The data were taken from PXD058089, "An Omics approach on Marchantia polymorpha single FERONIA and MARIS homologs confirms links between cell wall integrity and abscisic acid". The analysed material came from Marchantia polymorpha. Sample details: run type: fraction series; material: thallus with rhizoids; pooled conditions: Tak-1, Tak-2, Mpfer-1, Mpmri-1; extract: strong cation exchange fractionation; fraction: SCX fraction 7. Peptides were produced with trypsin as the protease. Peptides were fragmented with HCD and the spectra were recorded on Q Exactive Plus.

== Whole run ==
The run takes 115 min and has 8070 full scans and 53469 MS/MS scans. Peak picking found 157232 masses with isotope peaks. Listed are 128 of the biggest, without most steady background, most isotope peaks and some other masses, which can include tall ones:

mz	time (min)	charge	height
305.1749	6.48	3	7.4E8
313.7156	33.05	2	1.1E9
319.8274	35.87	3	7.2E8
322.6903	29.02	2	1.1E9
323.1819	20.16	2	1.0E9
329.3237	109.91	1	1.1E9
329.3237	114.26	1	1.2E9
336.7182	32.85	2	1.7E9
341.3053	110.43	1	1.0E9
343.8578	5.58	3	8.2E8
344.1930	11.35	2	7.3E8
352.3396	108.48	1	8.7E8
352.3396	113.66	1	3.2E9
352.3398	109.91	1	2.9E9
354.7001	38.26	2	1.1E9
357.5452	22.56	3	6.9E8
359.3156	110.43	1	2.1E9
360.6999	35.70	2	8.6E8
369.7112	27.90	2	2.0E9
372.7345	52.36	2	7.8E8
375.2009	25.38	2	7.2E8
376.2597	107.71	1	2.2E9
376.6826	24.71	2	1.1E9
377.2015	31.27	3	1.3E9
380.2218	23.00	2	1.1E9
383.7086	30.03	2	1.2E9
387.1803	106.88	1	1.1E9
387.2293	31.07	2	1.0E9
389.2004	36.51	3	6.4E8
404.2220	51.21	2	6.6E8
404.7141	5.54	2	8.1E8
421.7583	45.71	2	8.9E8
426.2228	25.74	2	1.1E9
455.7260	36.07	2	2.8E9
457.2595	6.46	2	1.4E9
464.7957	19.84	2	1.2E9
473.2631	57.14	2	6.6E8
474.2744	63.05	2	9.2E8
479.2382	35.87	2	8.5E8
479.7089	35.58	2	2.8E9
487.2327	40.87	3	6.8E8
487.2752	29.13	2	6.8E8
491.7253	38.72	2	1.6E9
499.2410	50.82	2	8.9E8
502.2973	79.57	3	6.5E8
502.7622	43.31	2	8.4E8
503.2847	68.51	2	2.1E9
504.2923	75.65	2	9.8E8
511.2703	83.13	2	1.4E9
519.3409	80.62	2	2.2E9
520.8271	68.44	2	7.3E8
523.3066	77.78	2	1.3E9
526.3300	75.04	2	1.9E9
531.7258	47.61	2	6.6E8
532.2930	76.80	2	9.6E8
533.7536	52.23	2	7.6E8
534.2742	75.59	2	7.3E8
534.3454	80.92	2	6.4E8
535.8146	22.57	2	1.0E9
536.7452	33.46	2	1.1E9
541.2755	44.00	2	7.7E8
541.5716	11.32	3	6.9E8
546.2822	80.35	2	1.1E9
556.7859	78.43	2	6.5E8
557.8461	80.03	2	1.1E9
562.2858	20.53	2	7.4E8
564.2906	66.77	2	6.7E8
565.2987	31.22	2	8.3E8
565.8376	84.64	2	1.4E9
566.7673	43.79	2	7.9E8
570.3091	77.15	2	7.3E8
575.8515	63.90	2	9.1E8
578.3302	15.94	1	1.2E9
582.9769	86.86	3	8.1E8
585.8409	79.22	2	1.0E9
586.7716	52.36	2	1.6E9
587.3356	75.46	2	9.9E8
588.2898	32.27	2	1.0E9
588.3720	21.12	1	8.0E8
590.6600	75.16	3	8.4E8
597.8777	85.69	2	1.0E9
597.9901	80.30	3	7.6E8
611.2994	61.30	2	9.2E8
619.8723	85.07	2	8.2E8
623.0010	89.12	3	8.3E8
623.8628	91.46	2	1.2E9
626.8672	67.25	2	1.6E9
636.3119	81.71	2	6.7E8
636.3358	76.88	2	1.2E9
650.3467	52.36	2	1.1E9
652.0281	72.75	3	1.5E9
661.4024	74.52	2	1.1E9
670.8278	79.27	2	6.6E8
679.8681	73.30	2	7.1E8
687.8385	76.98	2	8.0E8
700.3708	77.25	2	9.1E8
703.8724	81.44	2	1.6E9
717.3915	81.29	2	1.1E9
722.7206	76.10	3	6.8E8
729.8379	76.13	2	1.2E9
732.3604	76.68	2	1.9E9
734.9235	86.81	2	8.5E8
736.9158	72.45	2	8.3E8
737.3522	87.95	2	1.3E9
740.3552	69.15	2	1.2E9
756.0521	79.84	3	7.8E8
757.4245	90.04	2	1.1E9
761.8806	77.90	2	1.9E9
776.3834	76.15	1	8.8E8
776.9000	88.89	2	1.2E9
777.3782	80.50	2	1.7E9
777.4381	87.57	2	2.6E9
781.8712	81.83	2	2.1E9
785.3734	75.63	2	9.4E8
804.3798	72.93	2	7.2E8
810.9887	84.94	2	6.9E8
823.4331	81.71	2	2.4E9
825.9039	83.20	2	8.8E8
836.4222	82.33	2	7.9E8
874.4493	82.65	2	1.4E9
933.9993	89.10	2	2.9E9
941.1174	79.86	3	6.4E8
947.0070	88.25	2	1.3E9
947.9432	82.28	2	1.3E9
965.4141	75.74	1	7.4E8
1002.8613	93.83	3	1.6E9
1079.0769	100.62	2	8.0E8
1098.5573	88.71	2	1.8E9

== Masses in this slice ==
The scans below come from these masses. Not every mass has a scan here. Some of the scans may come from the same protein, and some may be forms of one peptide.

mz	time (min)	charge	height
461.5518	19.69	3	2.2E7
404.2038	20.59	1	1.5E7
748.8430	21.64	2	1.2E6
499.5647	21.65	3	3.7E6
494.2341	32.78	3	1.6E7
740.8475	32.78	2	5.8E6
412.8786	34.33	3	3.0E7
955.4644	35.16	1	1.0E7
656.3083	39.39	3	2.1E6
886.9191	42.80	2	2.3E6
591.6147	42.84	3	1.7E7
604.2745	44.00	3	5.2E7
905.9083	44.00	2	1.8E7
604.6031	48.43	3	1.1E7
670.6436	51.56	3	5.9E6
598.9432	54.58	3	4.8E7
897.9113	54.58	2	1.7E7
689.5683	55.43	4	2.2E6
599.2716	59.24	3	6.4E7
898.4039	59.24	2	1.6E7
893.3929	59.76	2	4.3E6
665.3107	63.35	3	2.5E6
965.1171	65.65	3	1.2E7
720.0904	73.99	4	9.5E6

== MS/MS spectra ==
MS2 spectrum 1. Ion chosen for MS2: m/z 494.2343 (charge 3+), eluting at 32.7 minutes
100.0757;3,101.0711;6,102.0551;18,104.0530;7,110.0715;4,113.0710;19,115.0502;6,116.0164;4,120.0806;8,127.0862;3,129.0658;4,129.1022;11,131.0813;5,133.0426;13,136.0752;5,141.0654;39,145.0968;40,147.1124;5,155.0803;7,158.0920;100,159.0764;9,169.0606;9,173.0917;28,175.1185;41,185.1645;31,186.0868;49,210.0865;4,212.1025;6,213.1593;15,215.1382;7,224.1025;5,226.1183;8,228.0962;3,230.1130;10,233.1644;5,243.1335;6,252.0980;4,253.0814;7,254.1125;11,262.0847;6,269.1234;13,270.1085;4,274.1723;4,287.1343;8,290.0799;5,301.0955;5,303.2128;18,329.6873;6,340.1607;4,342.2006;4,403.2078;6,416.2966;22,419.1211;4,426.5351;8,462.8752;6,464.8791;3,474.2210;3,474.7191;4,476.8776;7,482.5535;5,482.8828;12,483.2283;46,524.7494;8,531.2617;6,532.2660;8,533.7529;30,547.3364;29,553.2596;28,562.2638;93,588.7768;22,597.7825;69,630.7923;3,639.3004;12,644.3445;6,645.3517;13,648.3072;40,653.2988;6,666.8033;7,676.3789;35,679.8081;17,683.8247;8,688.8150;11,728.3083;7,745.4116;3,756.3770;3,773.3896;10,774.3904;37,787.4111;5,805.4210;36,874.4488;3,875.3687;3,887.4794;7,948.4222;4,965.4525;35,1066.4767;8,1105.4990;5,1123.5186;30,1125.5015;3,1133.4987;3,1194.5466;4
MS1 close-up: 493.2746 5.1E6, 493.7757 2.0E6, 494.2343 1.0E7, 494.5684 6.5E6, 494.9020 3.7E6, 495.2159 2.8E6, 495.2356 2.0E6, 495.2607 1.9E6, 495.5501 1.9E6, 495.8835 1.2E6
Best match: NATAGTC(cam)EEMLKR, probability 99%
Protein: Ribulose bisphosphate carboxylase large chain (rbcL, P06292)
Fragment matches:
m/z 101.07: internal AG-CO
m/z 102.06: immonium E
m/z 104.05: immonium M
m/z 129.07: internal AG
m/z 131.08: internal GT-CO
m/z 133.04: immonium C(cam)
m/z 141.07: internal GT-H2O
m/z 145.10: internal AT-CO
m/z 155.08: internal AT-H2O
m/z 158.09: a2
m/z 159.08: internal GT
m/z 169.06: b2-NH3
m/z 173.09: internal AT
m/z 175.12: y1
m/z 186.09: b2
m/z 212.10: internal TAG-H2O
m/z 230.11: internal TAG
m/z 262.08: internal TC(cam)
m/z 269.12: b3-H2O
m/z 270.11: b3-NH3
m/z 274.17: y4^2
m/z 287.13: b3
m/z 290.08: internal C(cam)E
m/z 303.21: y2
m/z 329.69: y5-H2O^2
m/z 340.16: b4-H2O
m/z 416.30: y3
m/z 419.12: internal C(cam)EE
m/z 474.22: y7-H2O^2
m/z 474.72: y7-NH3^2
m/z 483.23: y7^2
m/z 524.75: y8-H2O^2
m/z 533.75: y8^2
m/z 547.34: y4
m/z 553.26: y9-H2O^2
m/z 562.26: y9^2
m/z 588.78: y10-H2O^2
m/z 597.78: y10^2
m/z 639.30: y11-H2O^2
m/z 648.31: y11^2
m/z 676.38: y5
m/z 683.82: y12^2
m/z 787.41: y6-H2O
m/z 805.42: y6
m/z 948.42: y7-NH3
m/z 965.45: y7
m/z 1105.50: y9-H2O
m/z 1123.52: y9
m/z 1194.55: y10

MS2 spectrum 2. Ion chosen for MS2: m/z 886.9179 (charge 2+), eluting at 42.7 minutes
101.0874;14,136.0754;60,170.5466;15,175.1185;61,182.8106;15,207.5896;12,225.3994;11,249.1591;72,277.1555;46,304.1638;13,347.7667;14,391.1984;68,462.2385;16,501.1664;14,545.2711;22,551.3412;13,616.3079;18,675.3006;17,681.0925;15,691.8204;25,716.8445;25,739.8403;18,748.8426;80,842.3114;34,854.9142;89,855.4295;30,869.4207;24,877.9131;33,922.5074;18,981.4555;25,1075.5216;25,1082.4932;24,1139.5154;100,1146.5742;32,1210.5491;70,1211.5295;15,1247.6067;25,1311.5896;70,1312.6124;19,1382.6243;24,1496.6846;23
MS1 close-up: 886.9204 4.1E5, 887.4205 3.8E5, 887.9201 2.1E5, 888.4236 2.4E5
Best match: YLNATAGTC(cam)EEM(ox)LKR, probability 99%
Protein: Ribulose bisphosphate carboxylase large chain (rbcL, P06292)
Fragment matches:
m/z 136.08: immonium Y
m/z 175.12: y1
m/z 249.16: a2
m/z 277.16: b2
m/z 391.20: b3
m/z 462.24: b4
m/z 545.27: b5-H2O
m/z 616.31: b6-H2O
m/z 691.82: y12^2
m/z 716.84: y13-CH4SO^2
m/z 739.84: y13-H2O^2
m/z 748.84: y13^2
m/z 854.91: parent-CH4SO^2
m/z 877.91: parent-H2O^2
m/z 981.46: y7
m/z 1075.52: y9-CH4SO
m/z 1082.49: y8
m/z 1139.52: y9
m/z 1210.55: y10
m/z 1247.61: y11-CH4SO
m/z 1311.59: y11
m/z 1382.62: y12
m/z 1496.68: y13

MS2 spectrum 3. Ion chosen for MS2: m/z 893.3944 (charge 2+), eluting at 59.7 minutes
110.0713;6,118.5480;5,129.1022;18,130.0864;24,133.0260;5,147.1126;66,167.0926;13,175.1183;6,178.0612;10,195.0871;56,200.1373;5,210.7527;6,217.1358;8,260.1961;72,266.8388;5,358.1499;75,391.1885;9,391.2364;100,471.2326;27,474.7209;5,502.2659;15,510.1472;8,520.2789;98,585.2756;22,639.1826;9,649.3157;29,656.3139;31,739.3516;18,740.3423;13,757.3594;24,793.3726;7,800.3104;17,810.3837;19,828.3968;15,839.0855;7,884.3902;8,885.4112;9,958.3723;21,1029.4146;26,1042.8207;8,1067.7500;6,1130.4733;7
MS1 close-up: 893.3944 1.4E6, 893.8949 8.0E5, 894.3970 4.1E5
Best match: GHYLNATAGTC(triox)EEMLK, probability 90%
Protein: Ribulose bisphosphate carboxylase large chain (rbcL, P06292)
Fragment matches:
m/z 110.07: immonium H
m/z 129.10: y1-H2O
m/z 130.09: y1-NH3
m/z 147.11: y1
m/z 167.09: a2
m/z 195.09: b2
m/z 260.20: y2
m/z 358.15: b3
m/z 391.24: y3
m/z 471.23: b4
m/z 502.27: y4-H2O
m/z 520.28: y4
m/z 585.28: b5
m/z 649.32: y5
m/z 656.31: b6
m/z 739.35: b7-H2O
m/z 757.36: b7
m/z 800.31: y6
m/z 810.38: b8-H2O
m/z 828.40: b8
m/z 884.39: parent-H2O^2
m/z 885.41: b9
m/z 958.37: y8
m/z 1029.41: y9
m/z 1130.47: y10

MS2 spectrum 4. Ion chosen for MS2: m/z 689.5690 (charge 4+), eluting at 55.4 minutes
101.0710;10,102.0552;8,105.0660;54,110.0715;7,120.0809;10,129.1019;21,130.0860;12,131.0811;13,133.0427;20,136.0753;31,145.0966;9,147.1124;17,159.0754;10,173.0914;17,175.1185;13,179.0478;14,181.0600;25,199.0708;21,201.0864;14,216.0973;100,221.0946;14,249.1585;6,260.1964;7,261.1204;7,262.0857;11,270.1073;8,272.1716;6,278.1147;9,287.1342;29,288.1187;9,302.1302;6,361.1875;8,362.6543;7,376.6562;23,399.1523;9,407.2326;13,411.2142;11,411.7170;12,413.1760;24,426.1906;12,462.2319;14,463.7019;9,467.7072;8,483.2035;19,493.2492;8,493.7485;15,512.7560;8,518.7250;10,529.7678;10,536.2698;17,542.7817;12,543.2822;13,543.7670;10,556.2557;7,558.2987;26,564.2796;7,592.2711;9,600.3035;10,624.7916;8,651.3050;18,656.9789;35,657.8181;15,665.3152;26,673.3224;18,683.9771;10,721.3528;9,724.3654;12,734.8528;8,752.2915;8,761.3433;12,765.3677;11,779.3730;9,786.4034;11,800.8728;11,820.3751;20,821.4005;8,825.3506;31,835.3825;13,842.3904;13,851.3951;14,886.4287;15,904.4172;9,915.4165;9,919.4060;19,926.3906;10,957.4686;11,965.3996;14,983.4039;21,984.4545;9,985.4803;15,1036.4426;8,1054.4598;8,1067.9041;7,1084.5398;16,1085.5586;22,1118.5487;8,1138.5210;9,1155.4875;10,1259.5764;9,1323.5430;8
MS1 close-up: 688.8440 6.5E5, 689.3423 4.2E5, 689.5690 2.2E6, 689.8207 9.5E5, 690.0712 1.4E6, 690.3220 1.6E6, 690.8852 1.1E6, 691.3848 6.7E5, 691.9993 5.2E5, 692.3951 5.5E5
Best match: SQAETGEIKGHYLN(deam)ATAGTC(cam)EEM(ox)LK, probability 85%
Protein: Ribulose bisphosphate carboxylase large chain (rbcL, P06292)
Fragment matches:
m/z 101.07: immonium Q
m/z 102.06: immonium E
m/z 110.07: immonium H
m/z 129.10: y1-H2O
m/z 130.09: y1-NH3
m/z 133.04: immonium C(cam)
m/z 136.08: immonium Y
m/z 147.11: y1
m/z 199.07: b2-NH3
m/z 216.10: b2
m/z 260.20: y2
m/z 270.11: b3-NH3
m/z 287.13: b3
m/z 288.12: internal ETG
m/z 399.15: b4-NH3
m/z 407.23: y3
m/z 413.18: y6^2
m/z 463.70: y7^2
m/z 483.20: y8-H2O^2
m/z 518.73: y9-H2O^2
m/z 536.27: y4
m/z 651.31: b12^2
m/z 665.32: y5
m/z 761.34: y6-CH4SO
m/z 765.37: b14^2
m/z 800.87: b15^2
m/z 825.35: y6
m/z 842.39: b16-H2O^2
m/z 851.40: b16^2
m/z 926.39: y7
m/z 965.40: y8-H2O
m/z 983.40: y8
m/z 984.45: b10-NH3
m/z 1036.44: y9-H2O
m/z 1054.46: y9
m/z 1155.49: y10
m/z 1323.54: y12-H2O

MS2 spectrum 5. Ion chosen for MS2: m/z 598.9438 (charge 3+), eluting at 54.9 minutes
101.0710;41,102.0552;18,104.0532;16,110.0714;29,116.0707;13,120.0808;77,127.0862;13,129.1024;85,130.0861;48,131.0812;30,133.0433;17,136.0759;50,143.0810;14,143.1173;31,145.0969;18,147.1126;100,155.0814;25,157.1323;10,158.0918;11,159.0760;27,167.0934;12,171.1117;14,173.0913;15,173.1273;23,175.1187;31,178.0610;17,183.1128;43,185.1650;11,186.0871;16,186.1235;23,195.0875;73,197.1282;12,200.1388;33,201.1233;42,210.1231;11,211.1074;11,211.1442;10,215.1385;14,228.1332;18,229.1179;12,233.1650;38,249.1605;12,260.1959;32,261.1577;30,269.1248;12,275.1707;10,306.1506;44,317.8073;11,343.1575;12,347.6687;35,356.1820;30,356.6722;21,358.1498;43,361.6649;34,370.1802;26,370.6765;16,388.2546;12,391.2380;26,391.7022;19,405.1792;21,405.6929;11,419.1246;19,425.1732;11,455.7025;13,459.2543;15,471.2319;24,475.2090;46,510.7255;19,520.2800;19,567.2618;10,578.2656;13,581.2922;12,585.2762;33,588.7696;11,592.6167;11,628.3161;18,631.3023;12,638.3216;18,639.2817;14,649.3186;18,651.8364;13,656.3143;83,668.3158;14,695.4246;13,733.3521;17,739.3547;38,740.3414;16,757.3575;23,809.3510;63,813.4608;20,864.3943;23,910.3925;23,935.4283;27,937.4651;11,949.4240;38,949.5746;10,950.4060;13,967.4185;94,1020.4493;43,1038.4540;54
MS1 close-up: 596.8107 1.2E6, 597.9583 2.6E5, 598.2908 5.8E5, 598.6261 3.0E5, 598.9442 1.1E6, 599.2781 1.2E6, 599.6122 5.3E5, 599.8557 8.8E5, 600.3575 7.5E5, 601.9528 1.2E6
Compared with scan 3, the neutral mass is about 9.04 Da heavier. Recurring here: that scan's b5, b6, b7, y1, y2, y3, y4 and y5. Shifted by that mass: that scan's y6 to 809.35, y8 to 967.42, y9 to 1038.45.
Best match: GHYLNATAGTC(cam)EEMLK, probability 99%
Protein: Ribulose bisphosphate carboxylase large chain (rbcL, P06292)
Fragment matches:
m/z 102.06: immonium E
m/z 104.05: immonium M
m/z 110.07: immonium H
m/z 129.10: y1-H2O
m/z 130.09: y1-NH3
m/z 131.08: internal GT-CO
m/z 133.04: immonium C(cam)
m/z 136.08: immonium Y
m/z 145.10: internal AT-CO
m/z 147.11: y1
m/z 155.08: internal AT-H2O
m/z 158.09: internal NA-CO
m/z 159.08: internal GT
m/z 167.09: a2
m/z 173.09: internal AT
m/z 186.09: internal NA
m/z 195.09: b2
m/z 200.14: internal LN-CO
m/z 228.13: internal LN
m/z 260.20: y2
m/z 358.15: b3
m/z 370.18: b7-H2O^2
m/z 391.24: y3
m/z 405.18: y6^2
m/z 405.69: b8-H2O^2
m/z 419.12: internal C(cam)EE
m/z 455.70: y7^2
m/z 471.23: b4
m/z 475.21: y8-H2O^2
m/z 510.73: y9-H2O^2
m/z 520.28: y4
m/z 567.26: b5-H2O
m/z 585.28: b5
m/z 628.32: a6
m/z 631.30: y5-H2O
m/z 639.28: b6-NH3
m/z 649.32: y5
m/z 656.31: b6
m/z 739.35: b7-H2O
m/z 740.34: b7-NH3
m/z 757.36: b7
m/z 809.35: y6
m/z 910.39: y7
m/z 967.42: y8
m/z 1020.45: y9-H2O
m/z 1038.45: y9

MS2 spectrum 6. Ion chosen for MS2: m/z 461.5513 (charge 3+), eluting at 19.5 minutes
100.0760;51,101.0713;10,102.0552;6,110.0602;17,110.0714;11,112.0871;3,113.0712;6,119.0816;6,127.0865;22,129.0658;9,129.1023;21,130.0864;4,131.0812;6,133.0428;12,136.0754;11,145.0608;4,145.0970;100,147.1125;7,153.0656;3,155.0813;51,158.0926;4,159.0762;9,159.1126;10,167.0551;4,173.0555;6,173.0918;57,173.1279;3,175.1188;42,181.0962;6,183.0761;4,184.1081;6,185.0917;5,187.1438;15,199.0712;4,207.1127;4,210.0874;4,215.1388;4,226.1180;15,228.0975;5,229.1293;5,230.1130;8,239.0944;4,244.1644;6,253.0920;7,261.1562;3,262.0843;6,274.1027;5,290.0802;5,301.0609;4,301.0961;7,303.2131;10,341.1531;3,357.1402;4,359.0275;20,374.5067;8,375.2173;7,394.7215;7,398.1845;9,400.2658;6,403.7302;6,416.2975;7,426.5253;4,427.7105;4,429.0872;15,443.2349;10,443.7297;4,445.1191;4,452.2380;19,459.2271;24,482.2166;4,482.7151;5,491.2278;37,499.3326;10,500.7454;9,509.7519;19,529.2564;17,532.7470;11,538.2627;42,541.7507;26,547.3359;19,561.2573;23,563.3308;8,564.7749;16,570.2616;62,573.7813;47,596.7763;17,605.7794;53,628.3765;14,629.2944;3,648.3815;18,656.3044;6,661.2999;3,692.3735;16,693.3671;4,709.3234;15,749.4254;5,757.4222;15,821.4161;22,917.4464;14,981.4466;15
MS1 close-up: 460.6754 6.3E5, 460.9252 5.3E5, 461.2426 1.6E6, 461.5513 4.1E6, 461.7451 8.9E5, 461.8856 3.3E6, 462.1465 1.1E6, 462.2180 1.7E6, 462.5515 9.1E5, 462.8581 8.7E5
Against scan 1, the neutral mass is about 98.05 Da lighter. The peaks in common include scan 1's y1, y2 and y3.
Best match: ATAGTC(cam)EEM(ox)LKR, probability 99%
Protein: Ribulose bisphosphate carboxylase large chain (rbcL, P06292)
Fragment matches:
m/z 101.07: internal AG-CO
m/z 102.06: immonium E
m/z 112.09: immonium R-NH3
m/z 129.07: internal AG
m/z 131.08: internal GT-CO
m/z 133.04: immonium C(cam)
m/z 145.10: a2
m/z 155.08: b2-H2O
m/z 158.09: y1-NH3
m/z 159.08: internal GT
m/z 173.09: b2
m/z 175.12: y1
m/z 226.12: b3-H2O
m/z 230.11: internal TAG
m/z 262.08: internal TC(cam)
m/z 290.08: internal C(cam)E
m/z 303.21: y2
m/z 416.30: y3
m/z 459.23: y7-CH4SO^2
m/z 482.22: y7-H2O^2
m/z 482.72: y7-NH3^2
m/z 491.23: y7^2
m/z 499.33: y4-CH4SO
m/z 509.75: y8-CH4SO^2
m/z 532.75: y8-H2O^2
m/z 538.26: y9-CH4SO^2
m/z 541.75: y8^2
m/z 561.26: y9-H2O^2
m/z 563.33: y4
m/z 570.26: y9^2
m/z 573.78: y10-CH4SO^2
m/z 596.78: y10-H2O^2
m/z 605.78: y10^2
m/z 628.38: y5-CH4SO
m/z 656.30: y11^2
m/z 692.37: y5
m/z 757.42: y6-CH4SO
m/z 821.42: y6
m/z 917.45: y7-CH4SO
m/z 981.45: y7

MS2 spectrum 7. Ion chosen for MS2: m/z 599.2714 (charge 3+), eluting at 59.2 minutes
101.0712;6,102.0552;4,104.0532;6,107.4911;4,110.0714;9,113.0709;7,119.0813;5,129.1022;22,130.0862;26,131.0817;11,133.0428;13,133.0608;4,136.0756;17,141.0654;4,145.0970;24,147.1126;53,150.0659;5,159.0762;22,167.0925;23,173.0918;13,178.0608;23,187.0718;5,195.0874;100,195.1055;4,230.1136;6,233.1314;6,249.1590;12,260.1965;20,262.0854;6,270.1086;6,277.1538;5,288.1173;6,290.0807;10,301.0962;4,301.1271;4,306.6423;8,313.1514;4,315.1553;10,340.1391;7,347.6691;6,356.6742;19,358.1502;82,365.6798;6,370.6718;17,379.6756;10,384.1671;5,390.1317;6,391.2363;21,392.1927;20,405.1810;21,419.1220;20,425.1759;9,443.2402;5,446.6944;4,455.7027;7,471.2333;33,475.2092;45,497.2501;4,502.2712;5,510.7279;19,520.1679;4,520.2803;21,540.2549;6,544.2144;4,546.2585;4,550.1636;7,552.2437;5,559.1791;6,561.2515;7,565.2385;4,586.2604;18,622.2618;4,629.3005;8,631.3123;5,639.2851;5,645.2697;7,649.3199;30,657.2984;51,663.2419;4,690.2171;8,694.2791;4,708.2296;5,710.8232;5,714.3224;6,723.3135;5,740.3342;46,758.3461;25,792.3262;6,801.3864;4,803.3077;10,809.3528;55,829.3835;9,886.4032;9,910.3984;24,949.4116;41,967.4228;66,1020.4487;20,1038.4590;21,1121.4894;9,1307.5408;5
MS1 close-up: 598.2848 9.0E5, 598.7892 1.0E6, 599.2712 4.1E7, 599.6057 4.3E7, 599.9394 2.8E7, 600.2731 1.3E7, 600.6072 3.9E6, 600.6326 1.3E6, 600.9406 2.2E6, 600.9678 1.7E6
Compared with scan 5, the neutral mass is about 0.98 Da heavier. The peaks in common include scan 5's y4, y5, y6, y6^2, y7, y7^2, y8 and y9. Shifted by that mass: that scan's b5 to 586.26, b6 to 657.30, b7 to 758.35.
Best match: GHYLN(deam)ATAGTC(cam)EEMLK, probability 99%
Protein: Ribulose bisphosphate carboxylase large chain (rbcL, P06292)
Fragment matches:
m/z 102.06: immonium E
m/z 104.05: immonium M
m/z 110.07: immonium H
m/z 129.10: y1-H2O
m/z 130.09: y1-NH3
m/z 131.08: internal GT-CO
m/z 133.04: immonium C(cam)
m/z 136.08: immonium Y
m/z 141.07: internal GT-H2O
m/z 145.10: internal AT-CO
m/z 147.11: y1
m/z 159.08: internal GT
m/z 167.09: a2
m/z 173.09: internal AT
m/z 187.07: internal N(deam)A
m/z 195.09: b2
m/z 230.11: internal TAG
m/z 249.16: internal YL-CO
m/z 260.20: y2
m/z 262.09: internal TC(cam)
m/z 270.11: internal N(deam)AT-H2O
m/z 277.15: internal YL
m/z 288.12: internal N(deam)AT
m/z 290.08: internal C(cam)E
m/z 301.13: internal HY
m/z 340.14: b3-H2O
m/z 358.15: b3
m/z 370.67: b7-H2O^2
m/z 379.68: b7^2
m/z 390.13: internal EEM
m/z 391.24: y3
m/z 405.18: y6^2
m/z 419.12: internal C(cam)EE
m/z 443.24: a4
m/z 446.69: y7-H2O^2
m/z 455.70: y7^2
m/z 471.23: b4
m/z 475.21: y8-H2O^2
m/z 502.27: y4-H2O
m/z 510.73: y9-H2O^2
m/z 520.17: internal TC(cam)EE
m/z 520.28: y4
m/z 550.16: internal C(cam)EEM
m/z 561.25: y10-H2O^2
m/z 565.24: b11-H2O^2
m/z 586.26: b5
m/z 629.30: a6
m/z 631.31: y5-H2O
m/z 639.29: b6-H2O
m/z 649.32: y5
m/z 657.30: b6
m/z 694.28: b13-H2O^2
m/z 710.82: y13-H2O^2
m/z 740.33: b7-H2O
m/z 758.35: b7
m/z 792.33: y6-NH3
m/z 801.39: a8
m/z 809.35: y6
m/z 829.38: b8
m/z 886.40: b9
m/z 910.40: y7
m/z 949.41: y8-H2O
m/z 967.42: y8
m/z 1020.45: y9-H2O
m/z 1038.46: y9
m/z 1121.49: y10-H2O

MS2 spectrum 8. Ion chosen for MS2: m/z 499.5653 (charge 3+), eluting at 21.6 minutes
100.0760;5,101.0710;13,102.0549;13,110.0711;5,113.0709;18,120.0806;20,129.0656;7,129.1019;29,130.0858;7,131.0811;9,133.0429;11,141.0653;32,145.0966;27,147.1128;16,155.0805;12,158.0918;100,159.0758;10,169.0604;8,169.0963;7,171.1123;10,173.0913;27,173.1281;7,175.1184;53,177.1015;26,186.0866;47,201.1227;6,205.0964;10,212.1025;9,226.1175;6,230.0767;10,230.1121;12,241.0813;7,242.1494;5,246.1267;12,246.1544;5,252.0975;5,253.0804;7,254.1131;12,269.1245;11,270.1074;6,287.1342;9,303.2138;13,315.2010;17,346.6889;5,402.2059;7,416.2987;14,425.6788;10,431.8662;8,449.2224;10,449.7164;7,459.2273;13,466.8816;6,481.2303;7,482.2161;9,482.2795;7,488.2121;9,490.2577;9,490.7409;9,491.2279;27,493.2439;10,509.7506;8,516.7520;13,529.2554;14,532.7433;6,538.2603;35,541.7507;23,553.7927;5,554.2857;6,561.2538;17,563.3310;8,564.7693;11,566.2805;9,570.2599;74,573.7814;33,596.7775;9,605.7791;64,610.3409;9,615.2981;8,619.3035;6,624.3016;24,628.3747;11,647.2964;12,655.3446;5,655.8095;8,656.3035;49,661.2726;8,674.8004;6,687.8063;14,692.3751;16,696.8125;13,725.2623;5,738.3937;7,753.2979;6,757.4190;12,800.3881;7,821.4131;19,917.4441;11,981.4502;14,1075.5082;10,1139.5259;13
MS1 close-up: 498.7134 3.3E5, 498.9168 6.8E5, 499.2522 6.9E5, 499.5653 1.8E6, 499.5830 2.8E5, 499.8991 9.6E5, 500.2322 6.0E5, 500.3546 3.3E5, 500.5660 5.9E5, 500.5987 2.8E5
Compared with scan 1, this peptide measures about 15.99 Da heavier. Shared peaks include that scan's b2, b3, y1, y2 and y3. Moved by the same mass, divided by the ion's charge: scan 1's y4 to 563.33, y5 to 692.38, y6 to 821.41, y7 to 981.45, y7^2 to 491.23.
Best match: NATAGTC(cam)EEM(ox)LKR, probability 99%
Protein: Ribulose bisphosphate carboxylase large chain (rbcL, P06292)
Fragment matches:
m/z 101.07: internal AG-CO
m/z 102.05: immonium E
m/z 129.07: internal AG
m/z 131.08: internal GT-CO
m/z 133.04: immonium C(cam)
m/z 141.07: internal GT-H2O
m/z 145.10: internal AT-CO
m/z 155.08: internal AT-H2O
m/z 158.09: a2
m/z 159.08: internal GT
m/z 169.06: b2-NH3
m/z 173.09: internal AT
m/z 175.12: y1
m/z 186.09: b2
m/z 212.10: internal TAG-H2O
m/z 230.11: internal TAG
m/z 269.12: b3-H2O
m/z 270.11: b3-NH3
m/z 287.13: b3
m/z 303.21: y2
m/z 346.69: y5^2
m/z 402.21: y6-H2O^2
m/z 416.30: y3
m/z 459.23: y7-CH4SO^2
m/z 482.22: y7-H2O^2
m/z 491.23: y7^2
m/z 509.75: y8-CH4SO^2
m/z 532.74: y8-H2O^2
m/z 538.26: y9-CH4SO^2
m/z 541.75: y8^2
m/z 561.25: y9-H2O^2
m/z 563.33: y4
m/z 570.26: y9^2
m/z 573.78: y10-CH4SO^2
m/z 596.78: y10-H2O^2
m/z 605.78: y10^2
m/z 624.30: y11-CH4SO^2
m/z 628.37: y5-CH4SO
m/z 647.30: y11-H2O^2
m/z 656.30: y11^2
m/z 692.38: y5
m/z 757.42: y6-CH4SO
m/z 821.41: y6
m/z 917.44: y7-CH4SO
m/z 981.45: y7
m/z 1139.53: y9

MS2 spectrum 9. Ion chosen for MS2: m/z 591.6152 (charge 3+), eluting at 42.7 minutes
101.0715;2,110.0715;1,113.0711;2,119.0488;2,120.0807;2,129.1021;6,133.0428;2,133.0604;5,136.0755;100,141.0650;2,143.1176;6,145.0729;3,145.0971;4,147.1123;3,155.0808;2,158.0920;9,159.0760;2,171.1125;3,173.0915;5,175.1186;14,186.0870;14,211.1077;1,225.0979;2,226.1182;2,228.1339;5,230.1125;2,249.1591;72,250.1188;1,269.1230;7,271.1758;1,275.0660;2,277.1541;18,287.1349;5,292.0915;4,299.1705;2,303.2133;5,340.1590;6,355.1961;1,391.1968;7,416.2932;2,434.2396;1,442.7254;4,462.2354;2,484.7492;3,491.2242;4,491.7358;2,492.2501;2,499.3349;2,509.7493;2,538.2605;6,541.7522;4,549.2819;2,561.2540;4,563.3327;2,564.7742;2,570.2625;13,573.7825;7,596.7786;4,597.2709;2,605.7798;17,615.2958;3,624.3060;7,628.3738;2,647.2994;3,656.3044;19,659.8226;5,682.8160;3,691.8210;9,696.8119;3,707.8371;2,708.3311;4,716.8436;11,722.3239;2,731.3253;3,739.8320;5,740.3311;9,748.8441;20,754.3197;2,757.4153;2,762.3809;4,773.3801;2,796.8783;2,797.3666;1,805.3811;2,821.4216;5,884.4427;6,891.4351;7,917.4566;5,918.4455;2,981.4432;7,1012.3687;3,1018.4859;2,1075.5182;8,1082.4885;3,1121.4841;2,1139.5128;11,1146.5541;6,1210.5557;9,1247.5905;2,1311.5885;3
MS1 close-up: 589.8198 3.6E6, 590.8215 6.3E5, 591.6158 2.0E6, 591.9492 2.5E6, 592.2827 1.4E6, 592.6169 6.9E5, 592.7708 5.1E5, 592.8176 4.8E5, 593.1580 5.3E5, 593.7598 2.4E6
The same neutral mass as scan 2, in a different charge state and at about the same time. Shared peaks include scan 2's y1, y7, y8, y9, y10, y11, y12^2 and y13^2.
Best match: YLNATAGTC(cam)EEM(ox)LKR, probability 99%
Protein: Ribulose bisphosphate carboxylase large chain (rbcL, P06292)
Fragment matches:
m/z 133.04: immonium C(cam)
m/z 136.08: immonium Y
m/z 141.07: internal GT-H2O
m/z 145.10: internal AT-CO
m/z 155.08: internal AT-H2O
m/z 158.09: y1-NH3
m/z 159.08: internal GT
m/z 173.09: internal AT
m/z 175.12: y1
m/z 186.09: internal NA
m/z 228.13: internal LN
m/z 230.11: internal TAG
m/z 249.16: a2
m/z 269.12: internal NAT-H2O
m/z 277.15: b2
m/z 287.13: internal NAT
m/z 299.17: internal LNA
m/z 303.21: y2
m/z 391.20: b3
m/z 416.29: y3
m/z 434.24: a4
m/z 462.24: b4
m/z 491.22: y7^2
m/z 499.33: y4-CH4SO
m/z 509.75: y8-CH4SO^2
m/z 538.26: y9-CH4SO^2
m/z 541.75: y8^2
m/z 561.25: y9-H2O^2
m/z 563.33: y4
m/z 570.26: y9^2
m/z 573.78: y10-CH4SO^2
m/z 596.78: y10-H2O^2
m/z 597.27: y10-NH3^2
m/z 605.78: y10^2
m/z 624.31: y11-CH4SO^2
m/z 628.37: y5-CH4SO
m/z 647.30: y11-H2O^2
m/z 656.30: y11^2
m/z 659.82: y12-CH4SO^2
m/z 682.82: y12-H2O^2
m/z 691.82: y12^2
m/z 716.84: y13-CH4SO^2
m/z 739.83: y13-H2O^2
m/z 740.33: y13-NH3^2
m/z 748.84: y13^2
m/z 757.42: y6-CH4SO
m/z 796.88: y14-NH3^2
m/z 805.38: y14^2
m/z 821.42: y6
m/z 981.44: y7
m/z 1075.52: y9-CH4SO
m/z 1082.49: y8
m/z 1139.51: y9
m/z 1146.55: y10-CH4SO
m/z 1210.56: y10
m/z 1311.59: y11

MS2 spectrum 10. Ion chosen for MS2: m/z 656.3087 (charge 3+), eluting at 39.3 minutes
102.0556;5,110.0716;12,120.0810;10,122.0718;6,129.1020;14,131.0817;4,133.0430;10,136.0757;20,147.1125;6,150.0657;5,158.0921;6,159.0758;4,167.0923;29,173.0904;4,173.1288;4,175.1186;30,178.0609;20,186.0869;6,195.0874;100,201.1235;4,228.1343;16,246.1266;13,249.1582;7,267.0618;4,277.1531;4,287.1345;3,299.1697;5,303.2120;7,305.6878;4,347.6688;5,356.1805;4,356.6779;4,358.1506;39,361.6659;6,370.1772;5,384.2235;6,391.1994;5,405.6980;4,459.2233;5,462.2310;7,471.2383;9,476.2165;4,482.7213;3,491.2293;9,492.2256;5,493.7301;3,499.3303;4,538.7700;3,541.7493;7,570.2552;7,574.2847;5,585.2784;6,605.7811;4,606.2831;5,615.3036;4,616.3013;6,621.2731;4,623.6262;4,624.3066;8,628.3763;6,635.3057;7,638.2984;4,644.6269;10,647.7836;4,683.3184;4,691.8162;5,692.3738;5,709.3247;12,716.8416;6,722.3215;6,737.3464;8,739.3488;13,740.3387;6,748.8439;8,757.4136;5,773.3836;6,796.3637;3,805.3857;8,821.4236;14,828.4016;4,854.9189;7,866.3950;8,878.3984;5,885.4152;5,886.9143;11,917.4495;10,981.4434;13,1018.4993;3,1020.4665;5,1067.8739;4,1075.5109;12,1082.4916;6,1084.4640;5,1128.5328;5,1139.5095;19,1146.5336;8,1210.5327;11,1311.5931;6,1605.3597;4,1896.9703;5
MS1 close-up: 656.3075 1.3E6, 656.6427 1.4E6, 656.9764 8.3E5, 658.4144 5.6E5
Against scan 9, this peptide measures about 194.08 Da heavier. Shared peaks include that scan's y9, y9^2, y10, y10^2, y11, y12^2, y13^2 and y14^2. Moved by the same mass: scan 9's b2 to 471.24 (b4 here), b3 to 585.28 (b5 here).
Best match: GHYLNATAGTC(cam)EEM(ox)LKR, probability 99%
Protein: Ribulose bisphosphate carboxylase large chain (rbcL, P06292)
Fragment matches:
m/z 102.06: immonium E
m/z 110.07: immonium H
m/z 131.08: internal GT-CO
m/z 133.04: immonium C(cam)
m/z 136.08: immonium Y
m/z 158.09: y1-NH3
m/z 159.08: internal GT
m/z 167.09: a2
m/z 173.09: internal AT
m/z 175.12: y1
m/z 186.09: internal NA
m/z 195.09: b2
m/z 228.13: internal LN
m/z 249.16: internal YL-CO
m/z 277.15: internal YL
m/z 287.13: internal NAT
m/z 299.17: internal LNA
m/z 303.21: y2
m/z 358.15: b3
m/z 370.18: b7-H2O^2
m/z 405.70: b8-H2O^2
m/z 462.23: internal YLNA
m/z 471.24: b4
m/z 482.72: y7-NH3^2
m/z 491.23: y7^2
m/z 493.73: b10^2
m/z 499.33: y4-CH4SO
m/z 541.75: y8^2
m/z 570.26: y9^2
m/z 585.28: b5
m/z 605.78: y10^2
m/z 606.28: y10^2 13C
m/z 628.38: y5-CH4SO
m/z 638.30: b6-H2O
m/z 647.78: y11-NH3^2
m/z 683.32: y12-NH3^2
m/z 691.82: y12^2
m/z 692.37: y5
m/z 716.84: y13-CH4SO^2
m/z 739.35: b7-H2O
m/z 740.34: b7-NH3
m/z 748.84: y13^2
m/z 757.41: y6-CH4SO
m/z 773.38: y14-CH4SO^2
m/z 805.39: y14^2
m/z 821.42: y6
m/z 828.40: b8
m/z 854.92: y15-CH4SO^2
m/z 878.40: y15-NH3^2
m/z 885.42: b9
m/z 886.91: y15^2
m/z 917.45: y7-CH4SO
m/z 981.44: y7
m/z 1018.50: y8-CH4SO
m/z 1075.51: y9-CH4SO
m/z 1082.49: y8
m/z 1139.51: y9
m/z 1210.53: y10
m/z 1311.59: y11

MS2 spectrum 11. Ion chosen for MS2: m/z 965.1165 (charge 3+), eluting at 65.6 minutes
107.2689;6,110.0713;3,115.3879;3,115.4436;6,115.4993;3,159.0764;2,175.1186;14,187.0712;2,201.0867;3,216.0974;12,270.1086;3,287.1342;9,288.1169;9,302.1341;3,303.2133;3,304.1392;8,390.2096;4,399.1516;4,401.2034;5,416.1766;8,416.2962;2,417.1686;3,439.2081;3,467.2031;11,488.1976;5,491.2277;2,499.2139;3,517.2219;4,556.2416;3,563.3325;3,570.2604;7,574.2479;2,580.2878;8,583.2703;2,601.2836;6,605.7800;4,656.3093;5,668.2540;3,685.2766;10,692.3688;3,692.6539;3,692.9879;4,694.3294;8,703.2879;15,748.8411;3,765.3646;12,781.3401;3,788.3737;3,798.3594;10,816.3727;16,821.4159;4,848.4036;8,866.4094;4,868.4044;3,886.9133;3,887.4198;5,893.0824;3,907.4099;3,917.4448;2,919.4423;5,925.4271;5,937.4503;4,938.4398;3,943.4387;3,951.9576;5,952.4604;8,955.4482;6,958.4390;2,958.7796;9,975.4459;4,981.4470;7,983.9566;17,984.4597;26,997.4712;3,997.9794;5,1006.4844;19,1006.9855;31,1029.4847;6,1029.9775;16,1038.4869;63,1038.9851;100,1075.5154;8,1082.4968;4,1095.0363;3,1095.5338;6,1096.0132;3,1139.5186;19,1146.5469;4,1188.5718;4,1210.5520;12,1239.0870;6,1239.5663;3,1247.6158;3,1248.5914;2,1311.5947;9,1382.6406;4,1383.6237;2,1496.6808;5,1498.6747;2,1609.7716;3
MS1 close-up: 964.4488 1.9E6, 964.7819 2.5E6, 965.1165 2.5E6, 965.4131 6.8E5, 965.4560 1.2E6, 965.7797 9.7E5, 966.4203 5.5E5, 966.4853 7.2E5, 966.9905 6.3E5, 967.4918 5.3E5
Best match: no reliable match

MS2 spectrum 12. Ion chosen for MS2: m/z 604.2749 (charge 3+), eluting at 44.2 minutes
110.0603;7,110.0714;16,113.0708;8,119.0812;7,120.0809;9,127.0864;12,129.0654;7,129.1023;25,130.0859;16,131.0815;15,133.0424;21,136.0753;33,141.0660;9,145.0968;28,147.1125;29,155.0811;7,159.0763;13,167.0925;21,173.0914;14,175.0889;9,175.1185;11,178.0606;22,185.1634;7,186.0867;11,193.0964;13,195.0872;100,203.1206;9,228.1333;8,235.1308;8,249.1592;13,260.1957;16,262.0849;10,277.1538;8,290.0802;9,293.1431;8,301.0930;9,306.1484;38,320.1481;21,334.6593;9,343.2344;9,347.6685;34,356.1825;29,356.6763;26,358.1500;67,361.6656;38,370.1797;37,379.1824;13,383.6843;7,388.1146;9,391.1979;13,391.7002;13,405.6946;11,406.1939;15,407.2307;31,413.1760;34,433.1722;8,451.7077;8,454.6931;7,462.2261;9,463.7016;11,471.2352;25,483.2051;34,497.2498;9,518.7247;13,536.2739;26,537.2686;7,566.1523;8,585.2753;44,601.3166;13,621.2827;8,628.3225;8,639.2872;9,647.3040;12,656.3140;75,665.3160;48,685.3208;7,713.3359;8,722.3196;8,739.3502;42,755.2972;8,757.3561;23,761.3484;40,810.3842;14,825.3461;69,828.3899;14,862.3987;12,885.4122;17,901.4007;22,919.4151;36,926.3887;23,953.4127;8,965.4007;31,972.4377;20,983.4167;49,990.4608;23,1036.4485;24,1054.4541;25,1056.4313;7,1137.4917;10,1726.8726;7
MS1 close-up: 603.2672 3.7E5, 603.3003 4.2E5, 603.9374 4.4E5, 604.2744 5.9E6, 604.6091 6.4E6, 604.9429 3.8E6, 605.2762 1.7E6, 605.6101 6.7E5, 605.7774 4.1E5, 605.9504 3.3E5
Relative to scan 5, this peptide measures about 15.99 Da heavier. The peaks in common include that scan's b2, b3, b4, b5, b6, b7, y1 and y2. Moved by the same mass, divided by the ion's charge: that scan's y3 to 407.23, y4 to 536.27, y5 to 665.32, y6 to 825.35, y6^2 to 413.18.
Best match: GHYLNATAGTC(cam)EEM(ox)LK, probability 99%
Protein: Ribulose bisphosphate carboxylase large chain (rbcL, P06292)
Fragment matches:
m/z 110.07: immonium H
m/z 129.07: internal AG
m/z 129.10: y1-H2O
m/z 130.09: y1-NH3
m/z 131.08: internal GT-CO
m/z 133.04: immonium C(cam)
m/z 136.08: immonium Y
m/z 141.07: internal GT-H2O
m/z 145.10: internal AT-CO
m/z 147.11: y1
m/z 155.08: internal AT-H2O
m/z 159.08: internal GT
m/z 167.09: a2
m/z 173.09: internal AT
m/z 186.09: internal NA
m/z 195.09: b2
m/z 228.13: internal LN
m/z 249.16: internal YL-CO
m/z 260.20: y2
m/z 262.08: internal TC(cam)
m/z 277.15: internal YL
m/z 290.08: internal C(cam)E
m/z 293.14: b5^2
m/z 320.15: b6-NH3^2
m/z 343.23: y3-CH4SO
m/z 358.15: b3
m/z 370.18: b7-H2O^2
m/z 379.18: b7^2
m/z 391.20: internal YLN
m/z 405.69: b8-H2O^2
m/z 406.19: b8-NH3^2
m/z 407.23: y3
m/z 413.18: y6^2
m/z 454.69: y7-H2O^2
m/z 463.70: y7^2
m/z 471.24: b4
m/z 483.21: y8-H2O^2
m/z 518.72: y9-H2O^2
m/z 536.27: y4
m/z 585.28: b5
m/z 601.32: y5-CH4SO
m/z 628.32: a6
m/z 639.29: b6-NH3
m/z 647.30: y5-H2O
m/z 656.31: b6
m/z 665.32: y5
m/z 739.35: b7-H2O
m/z 757.36: b7
m/z 761.35: y6-CH4SO
m/z 810.38: b8-H2O
m/z 825.35: y6
m/z 828.39: b8
m/z 862.40: y7-CH4SO
m/z 885.41: b9
m/z 919.42: y8-CH4SO
m/z 926.39: y7
m/z 965.40: y8-H2O
m/z 983.42: y8
m/z 1036.45: y9-H2O
m/z 1054.45: y9
m/z 1137.49: y10-H2O

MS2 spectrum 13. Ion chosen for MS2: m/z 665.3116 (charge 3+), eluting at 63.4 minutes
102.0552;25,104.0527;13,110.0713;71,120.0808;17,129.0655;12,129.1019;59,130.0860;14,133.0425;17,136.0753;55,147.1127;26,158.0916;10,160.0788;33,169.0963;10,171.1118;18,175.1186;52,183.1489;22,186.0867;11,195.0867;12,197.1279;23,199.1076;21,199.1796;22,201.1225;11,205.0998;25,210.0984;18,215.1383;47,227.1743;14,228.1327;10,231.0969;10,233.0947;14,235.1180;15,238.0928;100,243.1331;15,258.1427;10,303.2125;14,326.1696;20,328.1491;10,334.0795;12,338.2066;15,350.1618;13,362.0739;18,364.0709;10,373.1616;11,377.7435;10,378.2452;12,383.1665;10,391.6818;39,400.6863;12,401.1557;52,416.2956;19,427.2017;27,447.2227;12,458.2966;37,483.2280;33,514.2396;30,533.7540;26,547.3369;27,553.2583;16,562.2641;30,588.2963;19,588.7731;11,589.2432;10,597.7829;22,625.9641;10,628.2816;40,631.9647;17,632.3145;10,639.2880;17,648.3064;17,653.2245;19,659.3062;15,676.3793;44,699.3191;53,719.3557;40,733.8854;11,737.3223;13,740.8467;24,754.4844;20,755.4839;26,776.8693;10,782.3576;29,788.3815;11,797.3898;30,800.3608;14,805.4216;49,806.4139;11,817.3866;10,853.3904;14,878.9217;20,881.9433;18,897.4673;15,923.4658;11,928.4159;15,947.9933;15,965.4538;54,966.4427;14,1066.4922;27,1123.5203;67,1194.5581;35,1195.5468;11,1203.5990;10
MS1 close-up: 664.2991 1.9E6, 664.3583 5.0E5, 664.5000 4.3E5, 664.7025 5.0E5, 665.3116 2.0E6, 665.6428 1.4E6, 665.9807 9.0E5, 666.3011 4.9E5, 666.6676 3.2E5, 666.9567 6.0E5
Compared with scan 1, the neutral mass is about 513.23 Da heavier. Recurring here: scan 1's y7, y7^2, y8^2, y9, y9^2, y10, y10^2 and y11^2. Moved by the same mass: scan 1's b2 to 699.32 (b6 here), b3 to 800.36 (b7 here).
Best match: (carb)-GHYLNATAGTC(cam)EEMLKR, probability 85%
Protein: Ribulose bisphosphate carboxylase large chain (rbcL, P06292)
Fragment matches:
m/z 102.06: immonium E
m/z 104.05: immonium M
m/z 110.07: immonium H
m/z 129.07: internal AG
m/z 133.04: immonium C(cam)
m/z 136.08: immonium Y
m/z 158.09: y1-NH3
m/z 175.12: y1
m/z 186.09: internal NA
m/z 210.10: a2
m/z 228.13: internal LN
m/z 238.09: b2
m/z 303.21: y2
m/z 350.16: b6^2
m/z 373.16: a3
m/z 391.68: b7-H2O^2
m/z 400.69: b7^2
m/z 401.16: b3
m/z 416.30: y3
m/z 427.20: b8-H2O^2
m/z 483.23: y7^2
m/z 514.24: b4
m/z 533.75: y8^2
m/z 547.34: y4
m/z 553.26: y9-H2O^2
m/z 562.26: y9^2
m/z 588.77: y10-H2O^2
m/z 597.78: y10^2
m/z 628.28: b5
m/z 631.96: y16^3
m/z 648.31: y11^2
m/z 659.31: parent-H2O^3
m/z 676.38: y5
m/z 699.32: b6
m/z 740.85: y13^2
m/z 782.36: b7-H2O
m/z 797.39: y14^2
m/z 800.36: b7
m/z 805.42: y6
m/z 853.39: b8-H2O
m/z 878.92: y15^2
m/z 928.42: b9
m/z 965.45: y7
m/z 1066.49: y8
m/z 1123.52: y9
m/z 1194.56: y10

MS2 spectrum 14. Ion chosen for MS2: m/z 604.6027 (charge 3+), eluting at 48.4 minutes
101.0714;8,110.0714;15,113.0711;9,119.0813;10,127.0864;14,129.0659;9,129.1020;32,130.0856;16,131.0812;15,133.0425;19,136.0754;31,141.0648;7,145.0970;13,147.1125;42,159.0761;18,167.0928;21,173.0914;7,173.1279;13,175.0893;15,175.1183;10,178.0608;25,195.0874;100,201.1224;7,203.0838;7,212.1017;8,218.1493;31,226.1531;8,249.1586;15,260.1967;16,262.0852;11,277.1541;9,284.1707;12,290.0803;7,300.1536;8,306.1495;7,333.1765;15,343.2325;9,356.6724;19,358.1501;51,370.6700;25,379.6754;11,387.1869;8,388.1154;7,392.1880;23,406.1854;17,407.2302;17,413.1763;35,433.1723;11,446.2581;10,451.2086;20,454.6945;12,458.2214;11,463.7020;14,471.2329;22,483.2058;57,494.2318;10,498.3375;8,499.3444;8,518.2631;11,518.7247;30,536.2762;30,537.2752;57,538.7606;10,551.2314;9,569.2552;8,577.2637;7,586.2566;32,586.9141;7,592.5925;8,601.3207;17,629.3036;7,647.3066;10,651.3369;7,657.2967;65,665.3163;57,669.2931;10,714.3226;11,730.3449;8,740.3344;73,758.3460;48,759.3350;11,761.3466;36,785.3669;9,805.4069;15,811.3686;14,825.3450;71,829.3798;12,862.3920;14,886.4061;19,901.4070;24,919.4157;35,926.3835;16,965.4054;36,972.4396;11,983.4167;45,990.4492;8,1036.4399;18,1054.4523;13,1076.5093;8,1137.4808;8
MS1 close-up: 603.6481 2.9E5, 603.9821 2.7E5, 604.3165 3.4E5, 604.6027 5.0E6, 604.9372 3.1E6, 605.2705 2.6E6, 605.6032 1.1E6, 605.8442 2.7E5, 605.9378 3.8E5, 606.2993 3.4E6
Compared with scan 12, the neutral mass is about 0.98 Da heavier. The peaks in common include that scan's y4, y5, y6, y6^2, y7, y7^2, y8 and y9. Moved by the same mass, divided by the ion's charge: scan 12's b5 to 586.26, b6 to 657.30, b7 to 758.35, b7^2 to 379.68, b8 to 829.38.
Best match: GHYLN(deam)ATAGTC(cam)EEM(ox)LK, probability 99%
Protein: Ribulose bisphosphate carboxylase large chain (rbcL, P06292)
Fragment matches:
m/z 101.07: internal AG-CO
m/z 110.07: immonium H
m/z 129.07: internal AG
m/z 129.10: y1-H2O
m/z 130.09: y1-NH3
m/z 131.08: internal GT-CO
m/z 133.04: immonium C(cam)
m/z 136.08: immonium Y
m/z 141.06: internal GT-H2O
m/z 145.10: internal AT-CO
m/z 147.11: y1
m/z 159.08: internal GT
m/z 167.09: a2
m/z 173.09: internal AT
m/z 195.09: b2
m/z 249.16: internal YL-CO
m/z 260.20: y2
m/z 262.09: internal TC(cam)
m/z 277.15: internal YL
m/z 290.08: internal C(cam)E
m/z 300.15: internal LN(deam)A
m/z 343.23: y3-CH4SO
m/z 358.15: b3
m/z 370.67: b7-H2O^2
m/z 379.68: b7^2
m/z 406.19: b8-H2O^2
m/z 407.23: y3
m/z 413.18: y6^2
m/z 454.69: y7-H2O^2
m/z 463.70: y7^2
m/z 471.23: b4
m/z 483.21: y8-H2O^2
m/z 494.23: b10^2
m/z 518.26: y4-H2O
m/z 518.72: y9-H2O^2
m/z 536.28: y4
m/z 569.26: y10-H2O^2
m/z 586.26: b5
m/z 601.32: y5-CH4SO
m/z 629.30: a6
m/z 647.31: y5-H2O
m/z 657.30: b6
m/z 665.32: y5
m/z 740.33: b7-H2O
m/z 758.35: b7
m/z 761.35: y6-CH4SO
m/z 811.37: b8-H2O
m/z 825.35: y6
m/z 829.38: b8
m/z 862.39: y7-CH4SO
m/z 886.41: b9
m/z 919.42: y8-CH4SO
m/z 926.38: y7
m/z 965.41: y8-H2O
m/z 983.42: y8
m/z 990.45: y9-CH4SO
m/z 1036.44: y9-H2O
m/z 1054.45: y9
m/z 1137.48: y10-H2O

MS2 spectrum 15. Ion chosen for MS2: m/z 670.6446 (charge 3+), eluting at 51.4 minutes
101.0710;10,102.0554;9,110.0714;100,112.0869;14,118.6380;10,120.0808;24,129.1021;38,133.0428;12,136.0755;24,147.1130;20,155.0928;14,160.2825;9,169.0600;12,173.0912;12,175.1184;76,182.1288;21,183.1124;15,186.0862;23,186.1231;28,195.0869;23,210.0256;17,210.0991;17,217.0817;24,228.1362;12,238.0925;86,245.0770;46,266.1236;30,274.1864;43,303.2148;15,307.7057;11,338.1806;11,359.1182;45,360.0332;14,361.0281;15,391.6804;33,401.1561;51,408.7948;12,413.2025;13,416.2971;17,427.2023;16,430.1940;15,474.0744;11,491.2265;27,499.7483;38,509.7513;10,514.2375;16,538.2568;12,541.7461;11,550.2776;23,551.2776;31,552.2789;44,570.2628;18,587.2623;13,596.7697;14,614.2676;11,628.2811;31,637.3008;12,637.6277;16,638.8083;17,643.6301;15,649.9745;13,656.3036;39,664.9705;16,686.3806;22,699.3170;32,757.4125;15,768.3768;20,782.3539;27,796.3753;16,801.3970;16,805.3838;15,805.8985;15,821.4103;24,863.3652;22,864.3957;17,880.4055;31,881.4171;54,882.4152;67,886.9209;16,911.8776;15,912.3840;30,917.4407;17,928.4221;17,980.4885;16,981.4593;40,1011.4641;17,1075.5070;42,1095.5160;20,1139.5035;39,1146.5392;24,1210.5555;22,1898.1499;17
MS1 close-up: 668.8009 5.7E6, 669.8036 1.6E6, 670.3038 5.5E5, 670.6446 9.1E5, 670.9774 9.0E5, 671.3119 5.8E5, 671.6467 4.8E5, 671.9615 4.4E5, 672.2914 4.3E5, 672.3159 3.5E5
Compared with scan 13, this peptide measures about 16.00 Da heavier. Shared peaks include scan 13's b3, b4, b5, b6, b9, y1, y2 and y3. Shifted by that mass, divided by the ion's charge: that scan's y6 to 821.41, y7^2 to 491.23, y8^2 to 541.75, y9 to 1139.50, y9^2 to 570.26.
Best match: (carb)-GHYLNATAGTC(cam)EEM(ox)LKR, probability 80%
Protein: Ribulose bisphosphate carboxylase large chain (rbcL, P06292), if the peptide is right
Fragment matches:
m/z 102.06: immonium E
m/z 110.07: immonium H
m/z 112.09: immonium R-NH3
m/z 133.04: immonium C(cam)
m/z 136.08: immonium Y
m/z 173.09: internal AT
m/z 175.12: y1
m/z 186.09: internal NA
m/z 210.10: a2
m/z 238.09: b2
m/z 303.21: y2
m/z 338.18: y5-NH3^2
m/z 391.68: b7-H2O^2
m/z 401.16: b3
m/z 416.30: y3
m/z 427.20: b8-H2O^2
m/z 491.23: y7^2
m/z 509.75: y8-CH4SO^2
m/z 514.24: b4
m/z 541.75: y8^2
m/z 570.26: y9^2
m/z 596.77: y10-H2O^2
m/z 628.28: b5
m/z 637.30: y16^3
m/z 656.30: y11^2
m/z 664.97: parent-NH3^3
m/z 699.32: b6
m/z 757.41: y6-CH4SO
m/z 782.35: b7-H2O
m/z 796.38: y14-H2O^2
m/z 805.38: y14^2
m/z 821.41: y6
m/z 886.92: y15^2
m/z 928.42: b9
m/z 1011.46: b10-H2O
m/z 1139.50: y9
m/z 1210.56: y10

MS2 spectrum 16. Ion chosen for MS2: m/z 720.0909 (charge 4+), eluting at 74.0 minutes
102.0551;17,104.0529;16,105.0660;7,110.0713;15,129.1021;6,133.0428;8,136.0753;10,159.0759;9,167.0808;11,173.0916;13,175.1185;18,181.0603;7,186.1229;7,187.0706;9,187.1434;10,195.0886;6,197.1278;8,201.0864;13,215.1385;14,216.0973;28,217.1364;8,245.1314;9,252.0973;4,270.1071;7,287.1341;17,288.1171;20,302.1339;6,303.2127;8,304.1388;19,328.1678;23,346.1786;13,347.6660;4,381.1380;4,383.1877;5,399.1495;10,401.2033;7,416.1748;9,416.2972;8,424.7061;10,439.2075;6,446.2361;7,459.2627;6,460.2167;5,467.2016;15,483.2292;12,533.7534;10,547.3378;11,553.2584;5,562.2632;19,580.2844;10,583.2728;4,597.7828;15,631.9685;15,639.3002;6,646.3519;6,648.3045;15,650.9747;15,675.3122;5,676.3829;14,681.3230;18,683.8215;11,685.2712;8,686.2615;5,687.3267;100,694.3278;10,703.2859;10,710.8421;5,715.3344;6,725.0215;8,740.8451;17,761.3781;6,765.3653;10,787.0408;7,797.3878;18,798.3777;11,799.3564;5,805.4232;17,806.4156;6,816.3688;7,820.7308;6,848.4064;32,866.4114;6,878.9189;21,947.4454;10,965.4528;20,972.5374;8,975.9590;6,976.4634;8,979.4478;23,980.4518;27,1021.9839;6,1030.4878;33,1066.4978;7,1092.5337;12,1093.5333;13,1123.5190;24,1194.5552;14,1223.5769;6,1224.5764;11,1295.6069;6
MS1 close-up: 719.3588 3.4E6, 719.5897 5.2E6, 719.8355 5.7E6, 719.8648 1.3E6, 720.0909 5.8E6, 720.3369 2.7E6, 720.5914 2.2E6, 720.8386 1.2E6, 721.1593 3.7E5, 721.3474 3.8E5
Best match: no peptide assigned

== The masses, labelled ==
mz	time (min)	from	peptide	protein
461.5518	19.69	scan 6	ATAGTC(cam)EEM(ox)LKR	rbcL
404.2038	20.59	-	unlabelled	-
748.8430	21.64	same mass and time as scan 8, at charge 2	NATAGTC(cam)EEM(ox)LKR	rbcL
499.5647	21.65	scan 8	NATAGTC(cam)EEM(ox)LKR	rbcL
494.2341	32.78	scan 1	NATAGTC(cam)EEMLKR	rbcL
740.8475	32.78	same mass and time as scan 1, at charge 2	NATAGTC(cam)EEMLKR	rbcL
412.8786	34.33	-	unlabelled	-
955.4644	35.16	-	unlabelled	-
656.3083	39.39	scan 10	GHYLNATAGTC(cam)EEM(ox)LKR	rbcL
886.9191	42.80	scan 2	YLNATAGTC(cam)EEM(ox)LKR	rbcL
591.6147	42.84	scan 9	YLNATAGTC(cam)EEM(ox)LKR	rbcL
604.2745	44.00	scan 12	GHYLNATAGTC(cam)EEM(ox)LK	rbcL
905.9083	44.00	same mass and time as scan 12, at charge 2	GHYLNATAGTC(cam)EEM(ox)LK	rbcL
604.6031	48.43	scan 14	GHYLN(deam)ATAGTC(cam)EEM(ox)LK	rbcL
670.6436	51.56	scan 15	(carb)-GHYLNATAGTC(cam)EEM(ox)LKR (uncertain)	rbcL, if the peptide is right
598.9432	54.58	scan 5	GHYLNATAGTC(cam)EEMLK	rbcL
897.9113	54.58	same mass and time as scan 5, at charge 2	GHYLNATAGTC(cam)EEMLK	rbcL
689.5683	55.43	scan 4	SQAETGEIKGHYLN(deam)ATAGTC(cam)EEM(ox)LK	rbcL
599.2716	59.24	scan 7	GHYLN(deam)ATAGTC(cam)EEMLK	rbcL
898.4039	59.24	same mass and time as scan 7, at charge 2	GHYLN(deam)ATAGTC(cam)EEMLK	rbcL
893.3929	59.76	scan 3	GHYLNATAGTC(triox)EEMLK	rbcL
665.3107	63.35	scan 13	(carb)-GHYLNATAGTC(cam)EEMLKR	rbcL
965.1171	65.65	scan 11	unlabelled	-
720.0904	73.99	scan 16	unlabelled	-

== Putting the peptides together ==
- Scans 1, 2, 3, 4, 5, 6, 7, 8, 9, 10, 12, 13 and 14: 6 peptides of Ribulose bisphosphate carboxylase large chain (rbcL, P06292). These scans cover residues 228-253 of its 475 residues. Scan 15 may belong here too.